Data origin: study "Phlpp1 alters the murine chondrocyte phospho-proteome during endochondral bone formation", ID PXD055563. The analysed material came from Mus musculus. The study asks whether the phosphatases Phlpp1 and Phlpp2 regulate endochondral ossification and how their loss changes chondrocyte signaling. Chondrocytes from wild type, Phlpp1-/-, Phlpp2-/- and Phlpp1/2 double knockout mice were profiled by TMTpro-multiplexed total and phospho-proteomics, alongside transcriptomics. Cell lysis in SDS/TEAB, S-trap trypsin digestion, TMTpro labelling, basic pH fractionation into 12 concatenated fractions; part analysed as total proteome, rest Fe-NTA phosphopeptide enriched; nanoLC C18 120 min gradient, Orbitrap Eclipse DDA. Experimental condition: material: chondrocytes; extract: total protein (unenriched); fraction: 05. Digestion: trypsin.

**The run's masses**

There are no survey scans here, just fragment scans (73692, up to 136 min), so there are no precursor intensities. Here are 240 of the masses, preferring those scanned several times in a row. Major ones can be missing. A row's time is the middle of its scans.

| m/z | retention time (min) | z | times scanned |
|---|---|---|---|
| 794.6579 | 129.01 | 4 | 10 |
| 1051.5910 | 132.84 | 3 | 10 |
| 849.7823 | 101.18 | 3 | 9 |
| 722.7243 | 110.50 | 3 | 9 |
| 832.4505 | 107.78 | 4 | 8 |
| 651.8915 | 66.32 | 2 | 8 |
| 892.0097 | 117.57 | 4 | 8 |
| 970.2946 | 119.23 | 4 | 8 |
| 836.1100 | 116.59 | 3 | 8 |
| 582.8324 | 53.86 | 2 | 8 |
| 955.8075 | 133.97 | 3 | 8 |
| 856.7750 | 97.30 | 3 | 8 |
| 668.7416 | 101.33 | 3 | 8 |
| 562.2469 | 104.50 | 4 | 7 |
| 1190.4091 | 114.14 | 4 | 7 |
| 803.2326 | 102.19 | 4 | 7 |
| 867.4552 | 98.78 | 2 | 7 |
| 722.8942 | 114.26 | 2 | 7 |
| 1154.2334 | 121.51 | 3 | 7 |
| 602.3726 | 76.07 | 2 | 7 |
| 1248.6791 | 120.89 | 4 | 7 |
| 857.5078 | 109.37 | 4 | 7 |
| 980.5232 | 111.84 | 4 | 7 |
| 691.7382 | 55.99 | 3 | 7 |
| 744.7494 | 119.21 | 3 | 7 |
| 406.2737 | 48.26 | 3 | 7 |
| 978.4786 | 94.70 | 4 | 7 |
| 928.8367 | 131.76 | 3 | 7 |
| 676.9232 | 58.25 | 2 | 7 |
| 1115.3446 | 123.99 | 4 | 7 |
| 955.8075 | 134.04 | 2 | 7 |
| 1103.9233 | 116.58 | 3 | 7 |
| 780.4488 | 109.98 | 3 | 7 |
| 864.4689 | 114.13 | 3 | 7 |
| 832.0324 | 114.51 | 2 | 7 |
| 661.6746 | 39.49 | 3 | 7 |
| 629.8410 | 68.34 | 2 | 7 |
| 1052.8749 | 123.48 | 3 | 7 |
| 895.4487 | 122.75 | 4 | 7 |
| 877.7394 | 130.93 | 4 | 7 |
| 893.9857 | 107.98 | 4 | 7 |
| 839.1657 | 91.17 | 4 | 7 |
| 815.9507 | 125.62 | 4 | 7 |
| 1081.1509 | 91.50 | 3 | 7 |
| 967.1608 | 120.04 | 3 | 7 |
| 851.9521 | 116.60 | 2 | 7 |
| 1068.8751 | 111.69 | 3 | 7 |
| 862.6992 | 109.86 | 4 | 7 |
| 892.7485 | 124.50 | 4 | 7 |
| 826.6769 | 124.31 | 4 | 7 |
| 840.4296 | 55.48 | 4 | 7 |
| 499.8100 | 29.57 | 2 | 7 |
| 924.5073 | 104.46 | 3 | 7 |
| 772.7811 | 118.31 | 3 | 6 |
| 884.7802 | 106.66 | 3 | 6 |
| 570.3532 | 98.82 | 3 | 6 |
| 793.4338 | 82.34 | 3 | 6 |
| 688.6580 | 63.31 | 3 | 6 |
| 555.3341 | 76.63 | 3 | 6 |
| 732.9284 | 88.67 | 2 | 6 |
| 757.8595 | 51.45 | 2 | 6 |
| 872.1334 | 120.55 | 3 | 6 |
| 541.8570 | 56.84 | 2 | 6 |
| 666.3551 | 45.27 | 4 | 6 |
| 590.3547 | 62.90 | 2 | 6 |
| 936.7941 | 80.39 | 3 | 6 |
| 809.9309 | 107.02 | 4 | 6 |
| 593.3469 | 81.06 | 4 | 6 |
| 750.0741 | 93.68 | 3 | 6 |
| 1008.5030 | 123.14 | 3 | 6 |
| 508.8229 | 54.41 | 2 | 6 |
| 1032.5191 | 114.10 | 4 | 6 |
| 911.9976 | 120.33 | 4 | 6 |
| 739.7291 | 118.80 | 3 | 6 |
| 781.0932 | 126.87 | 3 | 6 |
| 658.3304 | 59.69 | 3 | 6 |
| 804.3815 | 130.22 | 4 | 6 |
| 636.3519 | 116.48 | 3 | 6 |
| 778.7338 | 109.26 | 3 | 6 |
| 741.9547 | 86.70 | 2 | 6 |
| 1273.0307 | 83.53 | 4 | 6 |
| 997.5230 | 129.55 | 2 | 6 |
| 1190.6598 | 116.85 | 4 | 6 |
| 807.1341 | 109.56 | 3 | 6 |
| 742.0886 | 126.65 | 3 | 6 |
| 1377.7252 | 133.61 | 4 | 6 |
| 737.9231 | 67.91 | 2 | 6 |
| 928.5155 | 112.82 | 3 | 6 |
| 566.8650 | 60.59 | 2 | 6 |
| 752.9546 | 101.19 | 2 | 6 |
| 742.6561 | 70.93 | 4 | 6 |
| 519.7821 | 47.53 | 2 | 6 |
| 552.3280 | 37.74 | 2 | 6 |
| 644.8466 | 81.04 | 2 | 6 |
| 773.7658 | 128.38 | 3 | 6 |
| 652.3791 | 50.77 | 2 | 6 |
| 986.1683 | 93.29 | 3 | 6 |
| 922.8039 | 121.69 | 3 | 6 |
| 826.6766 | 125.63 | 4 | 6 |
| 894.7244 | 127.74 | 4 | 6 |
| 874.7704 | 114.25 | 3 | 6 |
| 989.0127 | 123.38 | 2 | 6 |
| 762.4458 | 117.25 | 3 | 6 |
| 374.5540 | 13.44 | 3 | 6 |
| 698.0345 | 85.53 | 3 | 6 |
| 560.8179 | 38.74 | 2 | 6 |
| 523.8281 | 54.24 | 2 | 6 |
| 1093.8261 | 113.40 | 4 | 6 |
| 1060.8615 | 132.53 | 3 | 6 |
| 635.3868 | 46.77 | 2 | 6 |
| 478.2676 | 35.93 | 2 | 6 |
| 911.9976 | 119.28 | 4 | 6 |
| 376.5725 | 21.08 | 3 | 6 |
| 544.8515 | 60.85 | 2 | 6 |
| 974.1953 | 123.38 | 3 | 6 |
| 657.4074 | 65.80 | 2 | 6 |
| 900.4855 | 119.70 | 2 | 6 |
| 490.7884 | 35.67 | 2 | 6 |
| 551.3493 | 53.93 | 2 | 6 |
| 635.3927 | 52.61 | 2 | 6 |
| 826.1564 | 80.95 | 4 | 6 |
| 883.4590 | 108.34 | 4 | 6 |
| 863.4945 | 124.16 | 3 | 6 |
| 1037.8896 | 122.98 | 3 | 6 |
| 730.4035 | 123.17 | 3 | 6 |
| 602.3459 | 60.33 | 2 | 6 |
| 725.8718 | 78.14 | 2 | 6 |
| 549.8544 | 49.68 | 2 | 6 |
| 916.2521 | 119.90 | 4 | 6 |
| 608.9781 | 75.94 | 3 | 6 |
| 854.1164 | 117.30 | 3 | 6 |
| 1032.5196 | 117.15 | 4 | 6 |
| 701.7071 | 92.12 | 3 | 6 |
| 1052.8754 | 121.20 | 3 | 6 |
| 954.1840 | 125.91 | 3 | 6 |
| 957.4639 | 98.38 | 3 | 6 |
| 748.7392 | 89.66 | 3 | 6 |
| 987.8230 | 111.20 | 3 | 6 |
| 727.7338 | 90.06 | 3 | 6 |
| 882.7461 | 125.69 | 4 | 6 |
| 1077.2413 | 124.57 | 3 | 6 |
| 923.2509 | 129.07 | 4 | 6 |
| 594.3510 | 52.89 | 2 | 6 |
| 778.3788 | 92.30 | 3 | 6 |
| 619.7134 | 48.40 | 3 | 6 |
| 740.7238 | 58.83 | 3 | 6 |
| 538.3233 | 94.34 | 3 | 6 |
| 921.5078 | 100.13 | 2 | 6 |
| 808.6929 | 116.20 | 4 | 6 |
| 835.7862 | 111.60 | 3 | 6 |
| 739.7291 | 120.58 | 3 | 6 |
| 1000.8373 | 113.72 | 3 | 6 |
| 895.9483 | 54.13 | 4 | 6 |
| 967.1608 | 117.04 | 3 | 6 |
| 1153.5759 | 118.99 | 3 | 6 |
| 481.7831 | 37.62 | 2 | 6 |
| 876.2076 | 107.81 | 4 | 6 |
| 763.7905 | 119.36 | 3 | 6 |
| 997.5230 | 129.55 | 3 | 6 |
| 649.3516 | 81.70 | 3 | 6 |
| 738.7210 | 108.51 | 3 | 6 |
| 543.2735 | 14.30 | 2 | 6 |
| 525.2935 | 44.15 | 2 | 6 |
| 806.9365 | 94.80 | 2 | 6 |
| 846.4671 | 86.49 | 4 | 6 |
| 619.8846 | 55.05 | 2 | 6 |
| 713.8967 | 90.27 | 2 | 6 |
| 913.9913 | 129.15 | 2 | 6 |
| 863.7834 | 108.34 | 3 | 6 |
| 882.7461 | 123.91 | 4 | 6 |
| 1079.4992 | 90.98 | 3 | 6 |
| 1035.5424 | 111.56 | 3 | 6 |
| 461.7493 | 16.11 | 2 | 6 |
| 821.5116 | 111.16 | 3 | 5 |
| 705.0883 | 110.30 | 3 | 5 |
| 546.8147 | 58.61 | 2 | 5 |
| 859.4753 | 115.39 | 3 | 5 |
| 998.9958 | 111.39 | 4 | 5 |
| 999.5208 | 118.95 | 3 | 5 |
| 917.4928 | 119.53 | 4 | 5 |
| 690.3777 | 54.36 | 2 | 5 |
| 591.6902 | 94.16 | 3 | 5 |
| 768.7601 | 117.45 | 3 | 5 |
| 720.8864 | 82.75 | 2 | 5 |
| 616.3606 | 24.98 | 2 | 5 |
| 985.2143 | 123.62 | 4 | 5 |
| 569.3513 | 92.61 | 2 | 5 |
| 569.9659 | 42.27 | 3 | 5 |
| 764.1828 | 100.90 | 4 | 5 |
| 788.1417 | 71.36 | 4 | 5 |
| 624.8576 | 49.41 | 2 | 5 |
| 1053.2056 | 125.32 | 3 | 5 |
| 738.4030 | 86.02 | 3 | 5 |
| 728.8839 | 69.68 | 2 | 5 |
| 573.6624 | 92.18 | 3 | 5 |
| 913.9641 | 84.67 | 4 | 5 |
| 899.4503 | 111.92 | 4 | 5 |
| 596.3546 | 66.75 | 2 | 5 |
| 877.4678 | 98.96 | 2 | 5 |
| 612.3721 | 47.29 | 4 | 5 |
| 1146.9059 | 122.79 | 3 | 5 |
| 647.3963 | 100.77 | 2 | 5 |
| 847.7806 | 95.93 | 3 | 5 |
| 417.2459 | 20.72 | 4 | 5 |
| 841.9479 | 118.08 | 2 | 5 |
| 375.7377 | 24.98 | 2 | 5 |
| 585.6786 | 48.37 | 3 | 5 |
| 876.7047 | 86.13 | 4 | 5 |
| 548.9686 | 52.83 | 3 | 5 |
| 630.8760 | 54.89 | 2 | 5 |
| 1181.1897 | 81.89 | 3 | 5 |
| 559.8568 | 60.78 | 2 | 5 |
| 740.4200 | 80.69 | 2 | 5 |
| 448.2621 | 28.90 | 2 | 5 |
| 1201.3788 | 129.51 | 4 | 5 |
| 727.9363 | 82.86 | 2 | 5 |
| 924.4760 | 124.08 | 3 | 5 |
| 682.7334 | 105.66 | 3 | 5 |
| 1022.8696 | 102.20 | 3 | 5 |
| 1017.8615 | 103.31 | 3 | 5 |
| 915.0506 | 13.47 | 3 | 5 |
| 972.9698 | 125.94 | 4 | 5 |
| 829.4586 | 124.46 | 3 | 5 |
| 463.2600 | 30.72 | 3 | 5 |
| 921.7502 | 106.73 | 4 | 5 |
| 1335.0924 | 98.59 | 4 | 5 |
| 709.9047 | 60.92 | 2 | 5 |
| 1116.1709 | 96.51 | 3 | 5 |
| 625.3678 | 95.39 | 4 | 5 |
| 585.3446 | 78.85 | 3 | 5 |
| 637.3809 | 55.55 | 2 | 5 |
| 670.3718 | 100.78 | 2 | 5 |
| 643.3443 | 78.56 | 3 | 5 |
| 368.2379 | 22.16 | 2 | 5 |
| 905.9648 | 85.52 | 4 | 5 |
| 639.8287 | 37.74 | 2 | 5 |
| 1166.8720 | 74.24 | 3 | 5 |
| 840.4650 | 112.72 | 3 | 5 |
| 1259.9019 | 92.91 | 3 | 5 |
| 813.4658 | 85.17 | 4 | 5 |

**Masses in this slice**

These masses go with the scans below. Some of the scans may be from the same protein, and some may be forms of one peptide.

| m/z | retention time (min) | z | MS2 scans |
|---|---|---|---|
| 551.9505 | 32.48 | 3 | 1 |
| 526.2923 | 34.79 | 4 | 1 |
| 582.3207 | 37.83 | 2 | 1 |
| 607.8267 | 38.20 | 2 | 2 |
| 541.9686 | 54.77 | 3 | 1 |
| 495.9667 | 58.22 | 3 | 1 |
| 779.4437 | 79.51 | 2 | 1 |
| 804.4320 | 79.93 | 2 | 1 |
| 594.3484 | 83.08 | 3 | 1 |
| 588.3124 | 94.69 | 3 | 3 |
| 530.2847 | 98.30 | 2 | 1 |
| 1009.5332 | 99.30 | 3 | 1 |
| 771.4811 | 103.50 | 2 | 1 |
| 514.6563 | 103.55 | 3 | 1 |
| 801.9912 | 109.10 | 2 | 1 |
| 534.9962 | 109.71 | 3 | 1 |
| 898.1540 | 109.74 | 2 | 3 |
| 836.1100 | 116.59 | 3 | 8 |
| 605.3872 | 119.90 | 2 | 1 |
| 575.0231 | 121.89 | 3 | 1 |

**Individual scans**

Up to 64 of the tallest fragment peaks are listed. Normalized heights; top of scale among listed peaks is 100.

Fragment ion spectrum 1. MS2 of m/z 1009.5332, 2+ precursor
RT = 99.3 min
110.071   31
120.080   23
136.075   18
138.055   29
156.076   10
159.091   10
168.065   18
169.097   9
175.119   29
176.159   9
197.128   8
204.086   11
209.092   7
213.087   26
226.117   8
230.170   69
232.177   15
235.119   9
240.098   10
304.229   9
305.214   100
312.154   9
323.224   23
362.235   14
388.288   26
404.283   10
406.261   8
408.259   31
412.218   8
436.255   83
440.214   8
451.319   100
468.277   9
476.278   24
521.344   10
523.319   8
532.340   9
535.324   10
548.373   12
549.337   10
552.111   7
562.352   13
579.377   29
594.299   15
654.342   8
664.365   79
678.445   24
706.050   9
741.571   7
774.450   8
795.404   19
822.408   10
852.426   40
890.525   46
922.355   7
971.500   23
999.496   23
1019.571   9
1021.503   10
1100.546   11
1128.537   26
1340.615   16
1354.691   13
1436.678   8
Potential peptides:
* [+304.2071]-MIDMGFEPDVQK[+304.2071] 0.99
Peak identities: 305.214: whole tag | 451.319: y1 | 436.255: b1 | 664.365: b3 | 890.525: y5 | 852.426: b5 | 408.259: a1 | 579.377: y2 | 1128.537: b7 | 213.087: PD internal | 678.445: y3 | 971.500: a6 | 999.496: b6 | 120.080: Imm-F | 795.404: b4 | 1340.615: b9 | 1354.691: y9 | 562.352: y2-NH3 | 1100.546: a7 | 549.337: b2 | 521.344: a2 | 312.154: PDV internal | 1019.571: y6 | 440.214: PDVQ internal

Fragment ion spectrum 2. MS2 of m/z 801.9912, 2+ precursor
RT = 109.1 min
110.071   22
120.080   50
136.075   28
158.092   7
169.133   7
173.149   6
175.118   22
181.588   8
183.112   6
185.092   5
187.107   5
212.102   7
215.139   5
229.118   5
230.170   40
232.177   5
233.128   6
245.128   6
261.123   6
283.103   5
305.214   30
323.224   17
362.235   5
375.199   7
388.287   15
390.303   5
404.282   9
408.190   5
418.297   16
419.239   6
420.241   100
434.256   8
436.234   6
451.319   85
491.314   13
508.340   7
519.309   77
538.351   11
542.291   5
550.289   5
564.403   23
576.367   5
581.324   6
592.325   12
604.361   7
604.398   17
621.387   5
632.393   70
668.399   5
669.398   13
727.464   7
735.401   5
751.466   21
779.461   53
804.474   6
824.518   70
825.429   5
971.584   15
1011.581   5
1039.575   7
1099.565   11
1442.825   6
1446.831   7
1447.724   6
Potential peptides:
* [+304.2071]-DVLFPYIK[+304.2071] 0.99
Peak identities: 420.241: b1 | 451.319: y1 | 519.309: b2 | 632.393: b3 | 824.518: y4 | 779.461: b4 | 120.080: Imm-F | 305.214: whole tag | 136.075: Imm-Y | 564.403: y2 | 751.466: a4 | 604.398: a3 | 971.584: y5 | 491.314: a2 | 727.464: y3 | 1039.575: b6 | 261.123: PY internal | 245.128: FP internal | 233.128: PY-CO internal | 408.190: FPY internal | 1011.581: a6

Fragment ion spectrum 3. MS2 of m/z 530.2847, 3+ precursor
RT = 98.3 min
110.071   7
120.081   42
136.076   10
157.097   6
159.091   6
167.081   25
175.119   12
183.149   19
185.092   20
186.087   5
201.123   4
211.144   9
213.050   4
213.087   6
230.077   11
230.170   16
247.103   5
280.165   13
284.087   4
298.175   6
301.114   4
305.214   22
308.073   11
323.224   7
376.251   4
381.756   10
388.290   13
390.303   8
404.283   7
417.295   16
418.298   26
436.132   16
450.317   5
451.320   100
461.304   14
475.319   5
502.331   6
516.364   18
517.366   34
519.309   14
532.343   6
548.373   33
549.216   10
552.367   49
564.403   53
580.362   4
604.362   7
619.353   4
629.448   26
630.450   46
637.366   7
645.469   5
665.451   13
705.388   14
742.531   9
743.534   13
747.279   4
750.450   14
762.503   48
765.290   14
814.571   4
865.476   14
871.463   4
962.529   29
Potential peptides:
* C[+57.0215]M[+15.9949]QLTDFILK[+304.2071] 0.99
Peak identities: 451.320: y1 | 564.403: y2 | 120.081: Imm-F | 305.214: whole tag | 436.132: b3 | 765.290: b6 | 308.073: b2 | 549.216: b4 | 747.279: b6-H2O

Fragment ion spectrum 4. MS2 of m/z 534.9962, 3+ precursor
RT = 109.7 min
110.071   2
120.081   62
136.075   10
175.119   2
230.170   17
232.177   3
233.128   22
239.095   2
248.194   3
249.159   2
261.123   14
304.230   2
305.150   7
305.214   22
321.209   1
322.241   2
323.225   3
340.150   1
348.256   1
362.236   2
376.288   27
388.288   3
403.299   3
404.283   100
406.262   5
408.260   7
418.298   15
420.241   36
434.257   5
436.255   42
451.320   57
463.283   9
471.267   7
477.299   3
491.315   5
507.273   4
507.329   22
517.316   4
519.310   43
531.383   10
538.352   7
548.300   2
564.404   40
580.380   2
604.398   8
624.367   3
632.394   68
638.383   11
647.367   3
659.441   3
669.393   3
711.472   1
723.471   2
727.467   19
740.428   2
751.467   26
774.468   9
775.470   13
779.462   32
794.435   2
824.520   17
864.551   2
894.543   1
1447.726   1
The same neutral mass as scan 2, at another charge. The peaks in common include scan 2's b1, b2, b3, b4, y1, y2, y3 and y4.
Potential peptides:
* [+304.2071]-DVLFPYIK[+304.2071] 0.99
Peak identities: 632.394: b3 | 120.081: Imm-F | 451.320: y1 | 519.310: b2 | 564.404: y2 | 420.241: b1 | 779.462: b4 | 751.467: a4 | 305.214: whole tag | 233.128: PY-CO internal | 727.467: y3 | 824.520: y4 | 261.123: PY internal | 136.075: Imm-Y | 604.398: a3 | 491.315: a2

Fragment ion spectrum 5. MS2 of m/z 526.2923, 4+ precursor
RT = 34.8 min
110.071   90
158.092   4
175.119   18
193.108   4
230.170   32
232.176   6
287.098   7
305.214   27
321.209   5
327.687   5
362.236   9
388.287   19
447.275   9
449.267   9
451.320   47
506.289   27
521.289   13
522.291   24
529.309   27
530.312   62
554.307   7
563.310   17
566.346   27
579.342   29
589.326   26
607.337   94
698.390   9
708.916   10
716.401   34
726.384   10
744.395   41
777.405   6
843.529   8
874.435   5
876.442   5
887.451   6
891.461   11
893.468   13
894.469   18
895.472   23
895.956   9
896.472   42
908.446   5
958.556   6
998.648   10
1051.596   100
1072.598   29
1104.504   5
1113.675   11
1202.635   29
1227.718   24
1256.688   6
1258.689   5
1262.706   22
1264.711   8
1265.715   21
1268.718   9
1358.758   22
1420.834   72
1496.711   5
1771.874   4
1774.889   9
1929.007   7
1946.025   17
Potential peptides:
* [+304.2071]-GSGTHMNDK[+304.2071]DK[+304.2071] 0.99
Peak identities: 607.337: b4 | 110.071: Imm-H | 451.320: y1 | 744.395: b5 | 716.401: a5 | 579.342: a4 | 566.346: y2 | 506.289: b3 | 305.214: whole tag | 589.326: b4-H2O | 1227.718: y5 | 1358.758: y6 | 1113.675: y4 | 726.384: b5-H2O | 998.648: y3 | 449.267: b2 | 362.236: b1 | 777.405: NDK[+304.2071]D internal | 1104.504: b8

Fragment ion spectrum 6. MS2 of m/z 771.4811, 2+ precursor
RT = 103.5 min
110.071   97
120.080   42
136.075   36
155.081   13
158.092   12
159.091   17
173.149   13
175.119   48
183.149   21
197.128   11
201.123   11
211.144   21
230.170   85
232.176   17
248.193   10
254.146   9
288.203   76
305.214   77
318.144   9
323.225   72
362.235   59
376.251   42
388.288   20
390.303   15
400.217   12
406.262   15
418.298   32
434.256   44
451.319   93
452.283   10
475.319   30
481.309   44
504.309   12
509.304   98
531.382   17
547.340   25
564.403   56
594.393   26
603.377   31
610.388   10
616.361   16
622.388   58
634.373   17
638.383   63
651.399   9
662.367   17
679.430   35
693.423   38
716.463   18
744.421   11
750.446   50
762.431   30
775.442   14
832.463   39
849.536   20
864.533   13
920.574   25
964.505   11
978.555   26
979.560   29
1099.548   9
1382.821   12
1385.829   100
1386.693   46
Potential peptides:
* [+304.2071]-GFIAGIDLK[+304.2071] 0.99
Peak identities: 509.304: b2 | 451.319: y1 | 305.214: whole tag | 362.235: b1 | 622.388: b3 | 564.403: y2 | 750.446: b5 | 481.309: a2 | 120.080: Imm-F | 693.423: b4 | 679.430: y3 | 979.560: b7 isotope | 594.393: a3 | 978.555: b7 | 920.574: y6 | 849.536: y5

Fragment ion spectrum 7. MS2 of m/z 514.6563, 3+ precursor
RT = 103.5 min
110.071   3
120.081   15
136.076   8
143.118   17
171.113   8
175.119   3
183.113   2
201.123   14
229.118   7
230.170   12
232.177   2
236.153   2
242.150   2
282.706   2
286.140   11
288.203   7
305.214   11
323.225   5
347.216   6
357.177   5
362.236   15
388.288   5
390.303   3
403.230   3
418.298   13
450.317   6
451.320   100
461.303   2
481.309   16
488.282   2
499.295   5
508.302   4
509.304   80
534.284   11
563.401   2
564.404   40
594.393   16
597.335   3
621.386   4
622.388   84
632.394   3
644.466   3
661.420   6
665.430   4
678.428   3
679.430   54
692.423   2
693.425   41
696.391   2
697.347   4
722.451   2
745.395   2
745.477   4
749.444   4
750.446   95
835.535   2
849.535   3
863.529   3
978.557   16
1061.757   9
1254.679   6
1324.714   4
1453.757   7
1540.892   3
Same neutral mass as scan 6, in a different charge state and at about the same time. The peaks in common include scan 6's b3, b4, b5, b7, y1, y2, y3 and y5.
Potential peptides:
* [+304.2071]-GFIAGIDLK[+304.2071] 0.99
Peak identities: 451.320: y1 | 750.446: b5 | 622.388: b3 | 509.304: b2 | 679.430: y3 | 693.425: b4 | 564.404: y2 | 143.118: GI-CO internal | 978.557: b7 | 481.309: a2 | 594.393: a3 | 362.236: b1 | 120.081: Imm-F | 201.123: ID-CO internal | 305.214: whole tag | 286.140: GID internal | 171.113: GI internal | 229.118: ID internal | 661.420: y3-H2O | 357.177: AGID internal | 665.430: a4 | 849.535: y5 | 863.529: b6 | 242.150: IAG internal | 722.451: a5 | 282.706: y2²⁺ | 835.535: a6

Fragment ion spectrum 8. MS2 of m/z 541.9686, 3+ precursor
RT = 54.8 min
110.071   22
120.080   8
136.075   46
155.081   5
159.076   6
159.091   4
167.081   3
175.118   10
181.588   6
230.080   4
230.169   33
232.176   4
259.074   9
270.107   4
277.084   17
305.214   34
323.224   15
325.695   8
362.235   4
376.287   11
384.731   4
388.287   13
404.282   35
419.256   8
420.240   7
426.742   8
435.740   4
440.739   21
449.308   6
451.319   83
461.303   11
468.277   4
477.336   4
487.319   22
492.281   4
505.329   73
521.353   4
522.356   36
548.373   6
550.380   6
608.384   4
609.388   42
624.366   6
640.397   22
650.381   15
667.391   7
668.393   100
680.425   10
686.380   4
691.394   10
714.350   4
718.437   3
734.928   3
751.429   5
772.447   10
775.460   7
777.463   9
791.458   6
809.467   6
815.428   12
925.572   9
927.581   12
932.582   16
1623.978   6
Potential peptides:
* [+304.2071]-VTYM[+15.9949]EASAK[+304.2071] 0.99
Peak identities: 668.393: b3 | 451.319: y1 | 505.329: b2 | 136.075: Imm-Y | 609.388: y3 | 522.356: y2 | 404.282: b1 | 305.214: whole tag | 640.397: a3 | 487.319: b2-H2O | 277.084: M[+15.9949]E internal | 650.381: b3-H2O | 815.428: b4 | 376.287: a1 | 680.425: y4 | 259.074: M[+15.9949]E-H2O internal | 791.458: y5-H2O | 159.076: AS internal | 809.467: y5 | 751.429: b4-CH4SO | 477.336: a2

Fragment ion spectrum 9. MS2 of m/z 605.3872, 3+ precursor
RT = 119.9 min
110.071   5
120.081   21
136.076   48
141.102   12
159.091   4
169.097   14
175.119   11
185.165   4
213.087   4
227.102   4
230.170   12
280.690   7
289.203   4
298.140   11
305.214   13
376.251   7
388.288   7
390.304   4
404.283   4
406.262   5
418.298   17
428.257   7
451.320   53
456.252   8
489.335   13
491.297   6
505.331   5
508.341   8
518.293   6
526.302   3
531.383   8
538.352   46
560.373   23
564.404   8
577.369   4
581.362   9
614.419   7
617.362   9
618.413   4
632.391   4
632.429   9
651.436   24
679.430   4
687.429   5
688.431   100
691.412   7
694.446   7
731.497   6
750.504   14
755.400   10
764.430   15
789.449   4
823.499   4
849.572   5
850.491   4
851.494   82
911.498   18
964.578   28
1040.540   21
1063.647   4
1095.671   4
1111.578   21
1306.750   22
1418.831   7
Potential peptides:
* [+304.2071]-ALAQYLVVLSK[+304.2071] via the M+1 peak 0.99
Peak identities: 688.431: b4 | 851.494: b5 | 451.320: y1 | 136.076: Imm-Y | 538.352: y2 | 964.578: b6 | 651.436: y3 | 560.373: b3 | 750.504: y4 | 489.335: b2 | 305.214: whole tag | 376.251: b1 | 849.572: y5 | 1063.647: b7 | 823.499: a5

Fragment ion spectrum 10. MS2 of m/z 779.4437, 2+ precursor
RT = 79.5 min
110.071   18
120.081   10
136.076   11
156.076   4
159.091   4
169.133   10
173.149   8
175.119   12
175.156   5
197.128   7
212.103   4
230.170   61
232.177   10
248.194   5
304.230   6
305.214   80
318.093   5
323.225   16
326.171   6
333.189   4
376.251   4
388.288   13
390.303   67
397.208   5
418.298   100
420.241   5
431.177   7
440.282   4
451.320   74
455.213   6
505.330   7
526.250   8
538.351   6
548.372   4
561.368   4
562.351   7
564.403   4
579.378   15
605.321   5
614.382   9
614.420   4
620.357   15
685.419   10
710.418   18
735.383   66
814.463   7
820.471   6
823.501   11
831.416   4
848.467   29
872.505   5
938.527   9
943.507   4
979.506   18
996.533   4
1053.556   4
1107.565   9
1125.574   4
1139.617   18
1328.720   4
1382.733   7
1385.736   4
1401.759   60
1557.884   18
Potential peptides:
* [+304.2071]-ISDDLMQK[+304.2071] 0.99
Peak identities: 418.298: b1 | 305.214: whole tag | 451.320: y1 | 390.303: a1 | 735.383: b4 | 848.467: b5 | 1557.884: prec | 710.418: y3 | 979.506: b6 | 579.378: y2 | 620.357: b3 | 823.501: y4 | 938.527: y5 | 1107.565: b7 | 505.330: b2 | 562.351: y2-NH3 | 431.177: SDDL internal | 820.471: a5 | 318.093: SDD internal | 1053.556: y6 | 561.368: y2-H2O
Probably mixed in: [+304.2071]-LPVEEAYK[+304.2071] (2+), giving 614.382: y2 | 614.420: b3 | 685.419: y3 | 814.463: y4 | 872.505: b5 | 943.507: y5 | 1139.617: y7

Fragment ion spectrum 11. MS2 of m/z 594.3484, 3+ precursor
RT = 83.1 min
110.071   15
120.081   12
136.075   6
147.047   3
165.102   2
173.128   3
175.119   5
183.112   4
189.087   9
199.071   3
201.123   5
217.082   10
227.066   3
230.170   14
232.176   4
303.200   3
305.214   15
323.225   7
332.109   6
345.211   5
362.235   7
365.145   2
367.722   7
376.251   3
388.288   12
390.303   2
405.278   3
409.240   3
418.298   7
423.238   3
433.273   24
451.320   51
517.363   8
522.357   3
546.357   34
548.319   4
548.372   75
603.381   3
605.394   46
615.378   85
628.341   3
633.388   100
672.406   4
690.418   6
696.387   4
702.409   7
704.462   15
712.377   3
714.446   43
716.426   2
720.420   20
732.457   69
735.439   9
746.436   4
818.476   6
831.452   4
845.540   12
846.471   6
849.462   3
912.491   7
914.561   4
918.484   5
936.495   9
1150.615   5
Potential peptides:
* [+304.2071]-GALSVISEDGPK[+304.2071] 0.99
Peak identities: 633.388: b4 | 615.378: b4-H2O | 548.372: y2 | 732.457: b5 | 451.320: y1 | 605.394: y3 | 714.446: b5-H2O | 546.357: b3 | 433.273: b2 | 720.420: y4 | 305.214: whole tag | 704.462: a5 | 845.540: b6 | 217.082: SE internal | 936.495: y6 | 189.087: SE-CO internal | 362.235: b1 | 702.409: y4-H2O | 332.109: SED internal | 918.484: y6-H2O | 201.123: LS internal | 831.452: y5-H2O | 183.112: LS-H2O internal | 914.561: b7-H2O | 199.071: SE-H2O internal | 173.128: LS-CO internal | 405.278: a2 | 303.200: y3²⁺ | 849.462: y5

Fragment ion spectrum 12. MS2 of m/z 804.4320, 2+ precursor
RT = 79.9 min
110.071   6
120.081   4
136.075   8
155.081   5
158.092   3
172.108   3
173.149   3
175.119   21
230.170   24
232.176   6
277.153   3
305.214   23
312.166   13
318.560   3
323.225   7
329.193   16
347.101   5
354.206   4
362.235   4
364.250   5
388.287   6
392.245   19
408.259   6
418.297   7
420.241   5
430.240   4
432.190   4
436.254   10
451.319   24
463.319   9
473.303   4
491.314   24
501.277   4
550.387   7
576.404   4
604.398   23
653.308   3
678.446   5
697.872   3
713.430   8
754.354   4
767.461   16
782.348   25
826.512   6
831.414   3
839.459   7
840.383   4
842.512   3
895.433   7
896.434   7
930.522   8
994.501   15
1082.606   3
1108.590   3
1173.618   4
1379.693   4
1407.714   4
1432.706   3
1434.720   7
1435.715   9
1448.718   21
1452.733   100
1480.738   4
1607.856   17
Potential peptides:
* [+304.2071]-MGC[+57.0215]EIVIATPGR 0.99
Peak identities: 782.348: b4 | 305.214: whole tag | 175.119: y1 | 1607.856: prec | 329.193: y3 | 994.501: b6 | 312.166: y3-NH3 | 436.254: b1 | 713.430: y7 | 896.434: b5 isotope | 895.433: b5 | 408.259: a1 | 826.512: y8 | 347.101: GC[+57.0215]E internal | 501.277: y5 | 430.240: y4 | 754.354: a4 | 653.308: b3 | 158.092: y1-NH3

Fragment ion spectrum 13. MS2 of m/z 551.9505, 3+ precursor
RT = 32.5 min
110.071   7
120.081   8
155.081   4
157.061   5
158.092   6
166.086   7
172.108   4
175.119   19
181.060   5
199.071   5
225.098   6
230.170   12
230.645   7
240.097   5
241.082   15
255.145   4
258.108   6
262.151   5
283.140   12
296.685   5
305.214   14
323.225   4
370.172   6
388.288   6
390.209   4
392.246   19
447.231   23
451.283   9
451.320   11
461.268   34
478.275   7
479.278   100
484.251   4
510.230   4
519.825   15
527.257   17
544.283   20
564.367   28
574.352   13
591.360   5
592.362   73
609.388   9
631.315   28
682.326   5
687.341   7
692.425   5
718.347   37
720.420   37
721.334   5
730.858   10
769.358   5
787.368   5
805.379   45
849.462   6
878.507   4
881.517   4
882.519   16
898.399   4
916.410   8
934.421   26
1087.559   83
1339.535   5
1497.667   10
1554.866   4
Potential peptides:
* [+304.2071]-SSLQESSSPGQSR 0.99
Peak identities: 479.278: b2 | 592.362: b3 | 805.379: y8 | 718.347: y7 | 720.420: b4 | 461.268: b2-H2O | 631.315: y6 | 564.367: a3 | 934.421: y9 | 447.231: y4 | 544.283: y5 | 392.246: b1 | 175.119: y1 | 527.257: y5-NH3 | 305.214: whole tag | 574.352: b3-H2O | 283.140: PGQ internal | 451.283: a2 | 916.410: y9-H2O | 849.462: b5 | 370.172: SPGQ internal | 258.108: QE internal | 158.092: y1-NH3 | 262.151: y2 | 692.425: a4 | 240.097: QE-H2O internal | 787.368: y8-H2O | 390.209: y3 | 155.081: PG internal

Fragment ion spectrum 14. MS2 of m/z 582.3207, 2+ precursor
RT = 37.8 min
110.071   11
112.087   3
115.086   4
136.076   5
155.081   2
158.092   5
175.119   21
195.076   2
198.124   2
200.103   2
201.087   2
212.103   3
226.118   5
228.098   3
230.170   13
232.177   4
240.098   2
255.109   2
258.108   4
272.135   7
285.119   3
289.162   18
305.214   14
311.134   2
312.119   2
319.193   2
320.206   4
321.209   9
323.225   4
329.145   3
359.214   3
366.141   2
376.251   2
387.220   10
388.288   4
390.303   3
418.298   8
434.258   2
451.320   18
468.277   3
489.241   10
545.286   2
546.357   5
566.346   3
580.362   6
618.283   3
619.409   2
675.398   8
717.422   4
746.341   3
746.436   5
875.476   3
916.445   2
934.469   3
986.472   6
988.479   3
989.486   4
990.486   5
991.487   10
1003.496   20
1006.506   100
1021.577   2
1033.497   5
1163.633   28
Potential peptides:
* [+304.2071]-LQEAENR 0.99
Peak identities: 1163.633: prec | 175.119: y1 | 289.162: y2 | 305.214: whole tag | 489.241: y4 | 418.298: b1 | 675.398: b3 | 272.135: y2-NH3 | 546.357: b2 | 158.092: y1-NH3 | 746.436: b4 | 746.341: y6 | 875.476: b5 | 329.145: QEA internal | 112.087: Imm-R-NH3 | 390.303: a1 | 618.283: y5 | 311.134: QEA-H2O internal

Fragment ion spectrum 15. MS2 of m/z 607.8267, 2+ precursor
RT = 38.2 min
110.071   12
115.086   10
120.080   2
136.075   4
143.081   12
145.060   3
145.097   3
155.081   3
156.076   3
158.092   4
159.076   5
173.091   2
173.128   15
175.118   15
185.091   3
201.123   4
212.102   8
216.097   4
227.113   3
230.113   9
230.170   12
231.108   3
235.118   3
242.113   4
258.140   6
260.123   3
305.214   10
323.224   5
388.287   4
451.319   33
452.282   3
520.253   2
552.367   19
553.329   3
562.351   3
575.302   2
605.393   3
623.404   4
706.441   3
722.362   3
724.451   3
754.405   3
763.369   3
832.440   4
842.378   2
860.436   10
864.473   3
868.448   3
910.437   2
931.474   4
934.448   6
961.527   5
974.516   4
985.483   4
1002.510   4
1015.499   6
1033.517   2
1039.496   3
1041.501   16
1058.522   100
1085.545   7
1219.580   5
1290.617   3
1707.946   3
Potential peptides:
* [+304.2071]-FTSNNATR 0.75
Peak identities: 175.118: y1 | 305.214: whole tag | 158.092: y1-NH3 | 754.405: b4 | 452.282: b1 | 763.369: y7 | 868.448: b5 | 553.329: b2 | 120.080: Imm-F

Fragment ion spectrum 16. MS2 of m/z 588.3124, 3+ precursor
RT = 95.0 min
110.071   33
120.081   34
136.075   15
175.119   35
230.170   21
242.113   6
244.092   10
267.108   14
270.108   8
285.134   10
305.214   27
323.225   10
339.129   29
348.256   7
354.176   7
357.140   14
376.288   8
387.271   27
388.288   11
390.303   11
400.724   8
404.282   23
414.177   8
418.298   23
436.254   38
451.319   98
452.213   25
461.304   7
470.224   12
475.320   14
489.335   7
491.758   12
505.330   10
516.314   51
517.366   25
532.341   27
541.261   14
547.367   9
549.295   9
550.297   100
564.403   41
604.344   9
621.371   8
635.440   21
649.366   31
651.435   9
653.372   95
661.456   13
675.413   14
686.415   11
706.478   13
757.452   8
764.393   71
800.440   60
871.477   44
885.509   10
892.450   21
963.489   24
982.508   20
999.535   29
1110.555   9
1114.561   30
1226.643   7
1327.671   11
Potential peptides:
* [+304.2071]-MNVDQAFHELVR 0.99
Peak identities: 550.297: b2 | 653.372: y5 | 764.393: b4 | 800.440: y6 | 516.314: y4 | 871.477: y7 | 436.254: b1 | 175.119: y1 | 120.081: Imm-F | 110.071: Imm-H | 649.366: b3 | 1114.561: y9 | 999.535: y8 | 387.271: y3 | 305.214: whole tag | 963.489: b6 | 892.450: b5 | 982.508: y8-NH3 | 267.108: HE internal | 491.758: y8-NH3²⁺ | 1327.671: y11 | 285.134: FH internal | 244.092: DQ internal | 1110.555: b7 | 621.371: a3 | 414.177: FHE internal | 400.724: y6²⁺

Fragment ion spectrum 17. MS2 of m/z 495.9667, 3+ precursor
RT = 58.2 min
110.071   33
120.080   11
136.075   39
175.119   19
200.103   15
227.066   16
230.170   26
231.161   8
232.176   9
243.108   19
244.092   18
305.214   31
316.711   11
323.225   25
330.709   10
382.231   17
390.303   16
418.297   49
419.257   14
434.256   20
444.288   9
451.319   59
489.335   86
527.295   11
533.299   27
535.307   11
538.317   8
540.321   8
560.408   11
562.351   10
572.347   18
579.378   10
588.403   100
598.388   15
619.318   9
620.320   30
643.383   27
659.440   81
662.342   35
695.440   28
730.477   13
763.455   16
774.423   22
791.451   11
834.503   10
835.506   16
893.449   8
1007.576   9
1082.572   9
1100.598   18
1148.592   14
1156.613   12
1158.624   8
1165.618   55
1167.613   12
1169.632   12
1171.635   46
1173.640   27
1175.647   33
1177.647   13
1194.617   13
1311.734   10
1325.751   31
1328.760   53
Potential peptides:
* [+304.2071]-RQAMPFK[+304.2071] 0.90
Peak identities: 451.319: y1 | 305.214: whole tag | 695.440: y3 | 643.383: b3-NH3 | 774.423: b4-NH3 | 572.347: b2-NH3 | 763.455: a4 | 598.388: y2 | 120.080: Imm-F | 791.451: b4 | 330.709: b3²⁺ | 231.161: b1²⁺

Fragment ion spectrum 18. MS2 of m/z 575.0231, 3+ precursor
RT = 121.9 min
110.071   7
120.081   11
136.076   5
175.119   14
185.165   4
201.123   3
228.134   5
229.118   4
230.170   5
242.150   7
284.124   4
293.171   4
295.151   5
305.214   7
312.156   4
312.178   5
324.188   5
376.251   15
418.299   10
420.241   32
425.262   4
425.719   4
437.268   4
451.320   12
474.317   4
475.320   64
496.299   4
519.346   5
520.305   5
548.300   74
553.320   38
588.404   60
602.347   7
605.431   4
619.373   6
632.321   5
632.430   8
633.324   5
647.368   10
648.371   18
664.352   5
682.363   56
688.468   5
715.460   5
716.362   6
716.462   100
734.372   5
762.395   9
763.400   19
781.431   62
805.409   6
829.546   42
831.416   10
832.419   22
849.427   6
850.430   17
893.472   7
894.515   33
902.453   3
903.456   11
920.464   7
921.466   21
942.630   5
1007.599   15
Potential peptides:
* [+304.2071]-AVLQLLVEGALHR 0.99
Peak identities: 716.462: b4 | 475.320: b2 | 781.431: y7 | 588.404: b3 | 682.363: y6 | 829.546: b5 | 553.320: y5 | 894.515: y8 | 1007.599: y9 | 376.251: b1 | 175.119: y1 | 110.071: Imm-H | 305.214: whole tag | 242.150: LQ internal | 664.352: y6-H2O | 312.178: y2 | 942.630: b6 | 295.151: y2-NH3 | 688.468: a4 | 229.118: VE internal | 425.262: y3 | 496.299: y4 | 201.123: VE-CO internal

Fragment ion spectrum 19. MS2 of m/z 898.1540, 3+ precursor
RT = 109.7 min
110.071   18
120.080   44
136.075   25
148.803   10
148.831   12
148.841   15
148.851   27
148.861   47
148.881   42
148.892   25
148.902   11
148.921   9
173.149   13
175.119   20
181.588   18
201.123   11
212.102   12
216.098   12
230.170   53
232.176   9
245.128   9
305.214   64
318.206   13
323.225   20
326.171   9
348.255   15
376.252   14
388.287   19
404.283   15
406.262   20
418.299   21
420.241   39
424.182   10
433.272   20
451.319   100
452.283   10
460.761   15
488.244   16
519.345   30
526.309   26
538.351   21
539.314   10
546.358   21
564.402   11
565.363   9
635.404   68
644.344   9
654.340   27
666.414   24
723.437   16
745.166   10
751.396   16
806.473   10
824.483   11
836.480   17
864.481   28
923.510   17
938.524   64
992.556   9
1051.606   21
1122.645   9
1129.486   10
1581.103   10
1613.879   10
Potential peptides:
* [+304.2071]-TLFGTNLASQFDGLSSNPSK[+304.2071] 0.99
Peak identities: 451.319: y1 | 635.404: y3 | 938.524: b6 | 305.214: whole tag | 120.080: Imm-F | 519.345: b2 | 666.414: b3 | 538.351: y2 | 1051.606: b7 | 406.262: b1 | 923.510: y6 | 836.480: y5 | 723.437: b4 | 318.206: y3²⁺ | 824.483: b5 | 806.473: b5-H2O | 1122.645: b8

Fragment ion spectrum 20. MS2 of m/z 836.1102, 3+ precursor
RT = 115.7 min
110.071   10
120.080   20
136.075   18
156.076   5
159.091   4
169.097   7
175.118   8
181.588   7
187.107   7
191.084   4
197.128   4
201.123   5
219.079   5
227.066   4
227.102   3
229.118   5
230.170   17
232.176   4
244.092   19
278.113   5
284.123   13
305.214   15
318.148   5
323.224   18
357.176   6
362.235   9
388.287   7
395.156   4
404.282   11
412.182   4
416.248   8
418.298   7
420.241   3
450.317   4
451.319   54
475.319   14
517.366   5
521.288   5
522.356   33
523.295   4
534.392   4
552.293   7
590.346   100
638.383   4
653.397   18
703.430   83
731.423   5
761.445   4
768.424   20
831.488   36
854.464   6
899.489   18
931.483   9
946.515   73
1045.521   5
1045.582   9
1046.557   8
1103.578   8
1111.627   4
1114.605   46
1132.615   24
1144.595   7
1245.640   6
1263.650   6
Potential peptides:
* [+304.2071]-GIDIQDVSMVVNYDMAK[+304.2071] 0.99
Peak identities: 590.346: b3 | 703.430: b4 | 946.515: b6 | 451.319: y1 | 1114.605: b8-H2O | 831.488: b5 | 522.356: y2 | 1132.615: b8 | 768.424: y4 | 244.092: QD internal | 136.075: Imm-Y | 653.397: y3 | 305.214: whole tag | 475.319: b2 | 931.483: y5 | 1045.582: b7 | 362.235: b1 | 187.107: VS internal | 169.097: VS-H2O internal | 1144.595: y7 | 1263.650: b9 | 1245.640: b9-H2O | 357.176: DIQ internal | 1045.521: y6 | 201.123: ID-CO internal | 219.079: SM internal | 318.148: VSM internal | 278.113: NY internal | 229.118: ID internal | 191.084: SM-CO internal

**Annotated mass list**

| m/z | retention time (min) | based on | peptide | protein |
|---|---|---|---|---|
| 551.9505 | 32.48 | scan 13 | [+304.2071]-SSLQESSSPGQSR | Tmf1 |
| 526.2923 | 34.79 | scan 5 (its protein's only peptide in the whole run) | [+304.2071]-GSGTHMNDK[+304.2071]DK[+304.2071] | Bsg (rests on one peptide) |
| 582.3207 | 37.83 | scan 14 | [+304.2071]-LQEAENR | Tmf1 |
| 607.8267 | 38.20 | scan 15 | [+304.2071]-FTSNNATR (uncertain) | Psmd3, if the peptide is right |
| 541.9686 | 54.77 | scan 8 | [+304.2071]-VTYM[+15.9949]EASAK[+304.2071] | Rras2 |
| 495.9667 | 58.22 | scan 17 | [+304.2071]-RQAMPFK[+304.2071] | Rpl14 |
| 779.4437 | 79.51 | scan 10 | [+304.2071]-ISDDLMQK[+304.2071] | Psmd3 |
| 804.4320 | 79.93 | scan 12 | [+304.2071]-MGC[+57.0215]EIVIATPGR | Ddx23 |
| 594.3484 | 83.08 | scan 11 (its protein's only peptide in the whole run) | [+304.2071]-GALSVISEDGPK[+304.2071] | Fhip2a (rests on one peptide) |
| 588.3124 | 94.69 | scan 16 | [+304.2071]-MNVDQAFHELVR | Rras2 |
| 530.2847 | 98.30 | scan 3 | C[+57.0215]M[+15.9949]QLTDFILK[+304.2071] | Rpl14 |
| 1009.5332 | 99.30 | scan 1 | [+304.2071]-MIDMGFEPDVQK[+304.2071] | Ddx23 |
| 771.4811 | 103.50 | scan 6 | [+304.2071]-GFIAGIDLK[+304.2071] | Ddx23 |
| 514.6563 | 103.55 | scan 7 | [+304.2071]-GFIAGIDLK[+304.2071] | Ddx23 |
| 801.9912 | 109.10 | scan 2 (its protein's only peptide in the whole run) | [+304.2071]-DVLFPYIK[+304.2071] | Enoph1 (rests on one peptide) |
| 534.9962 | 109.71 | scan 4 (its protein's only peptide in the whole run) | [+304.2071]-DVLFPYIK[+304.2071] | Enoph1 (rests on one peptide) |
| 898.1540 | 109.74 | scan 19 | [+304.2071]-TLFGTNLASQFDGLSSNPSK[+304.2071] | Htt |
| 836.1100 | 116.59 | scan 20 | [+304.2071]-GIDIQDVSMVVNYDMAK[+304.2071] | Ddx23 |
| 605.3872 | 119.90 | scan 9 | [+304.2071]-ALAQYLVVLSK[+304.2071] via the M+1 peak | Htt |
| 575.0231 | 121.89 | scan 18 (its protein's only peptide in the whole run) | [+304.2071]-AVLQLLVEGALHR | Ints5 (rests on one peptide) |

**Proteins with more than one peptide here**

- Scans 1, 6, 7, 12 and 20: 4 peptides of Probable ATP-dependent RNA helicase DDX23 (Ddx23, D3Z0M9). These scans cover residues 301-309, 516-527, 553-564 and 726-742 of its 819 residues.
- Scans 3 and 17: 2 peptides of Large ribosomal subunit protein eL14 (Rpl14, Q9CR57). These scans cover residues 47-63 of its 217 residues.
- Scans 8 and 16: 2 peptides of Ras-related protein R-Ras2 (Rras2, P62071). These scans cover residues 151-159 and 162-173 of its 204 residues.
- Scans 9 and 19: 2 peptides of Huntingtin (Htt, P42859). These scans cover residues 1298-1317 and 2203-2213 of its 3119 residues.
- Scans 13 and 14: 2 peptides of TATA element modulatory factor (Tmf1, B9EKI3). These scans cover residues 131-143 and 748-754 of its 1091 residues.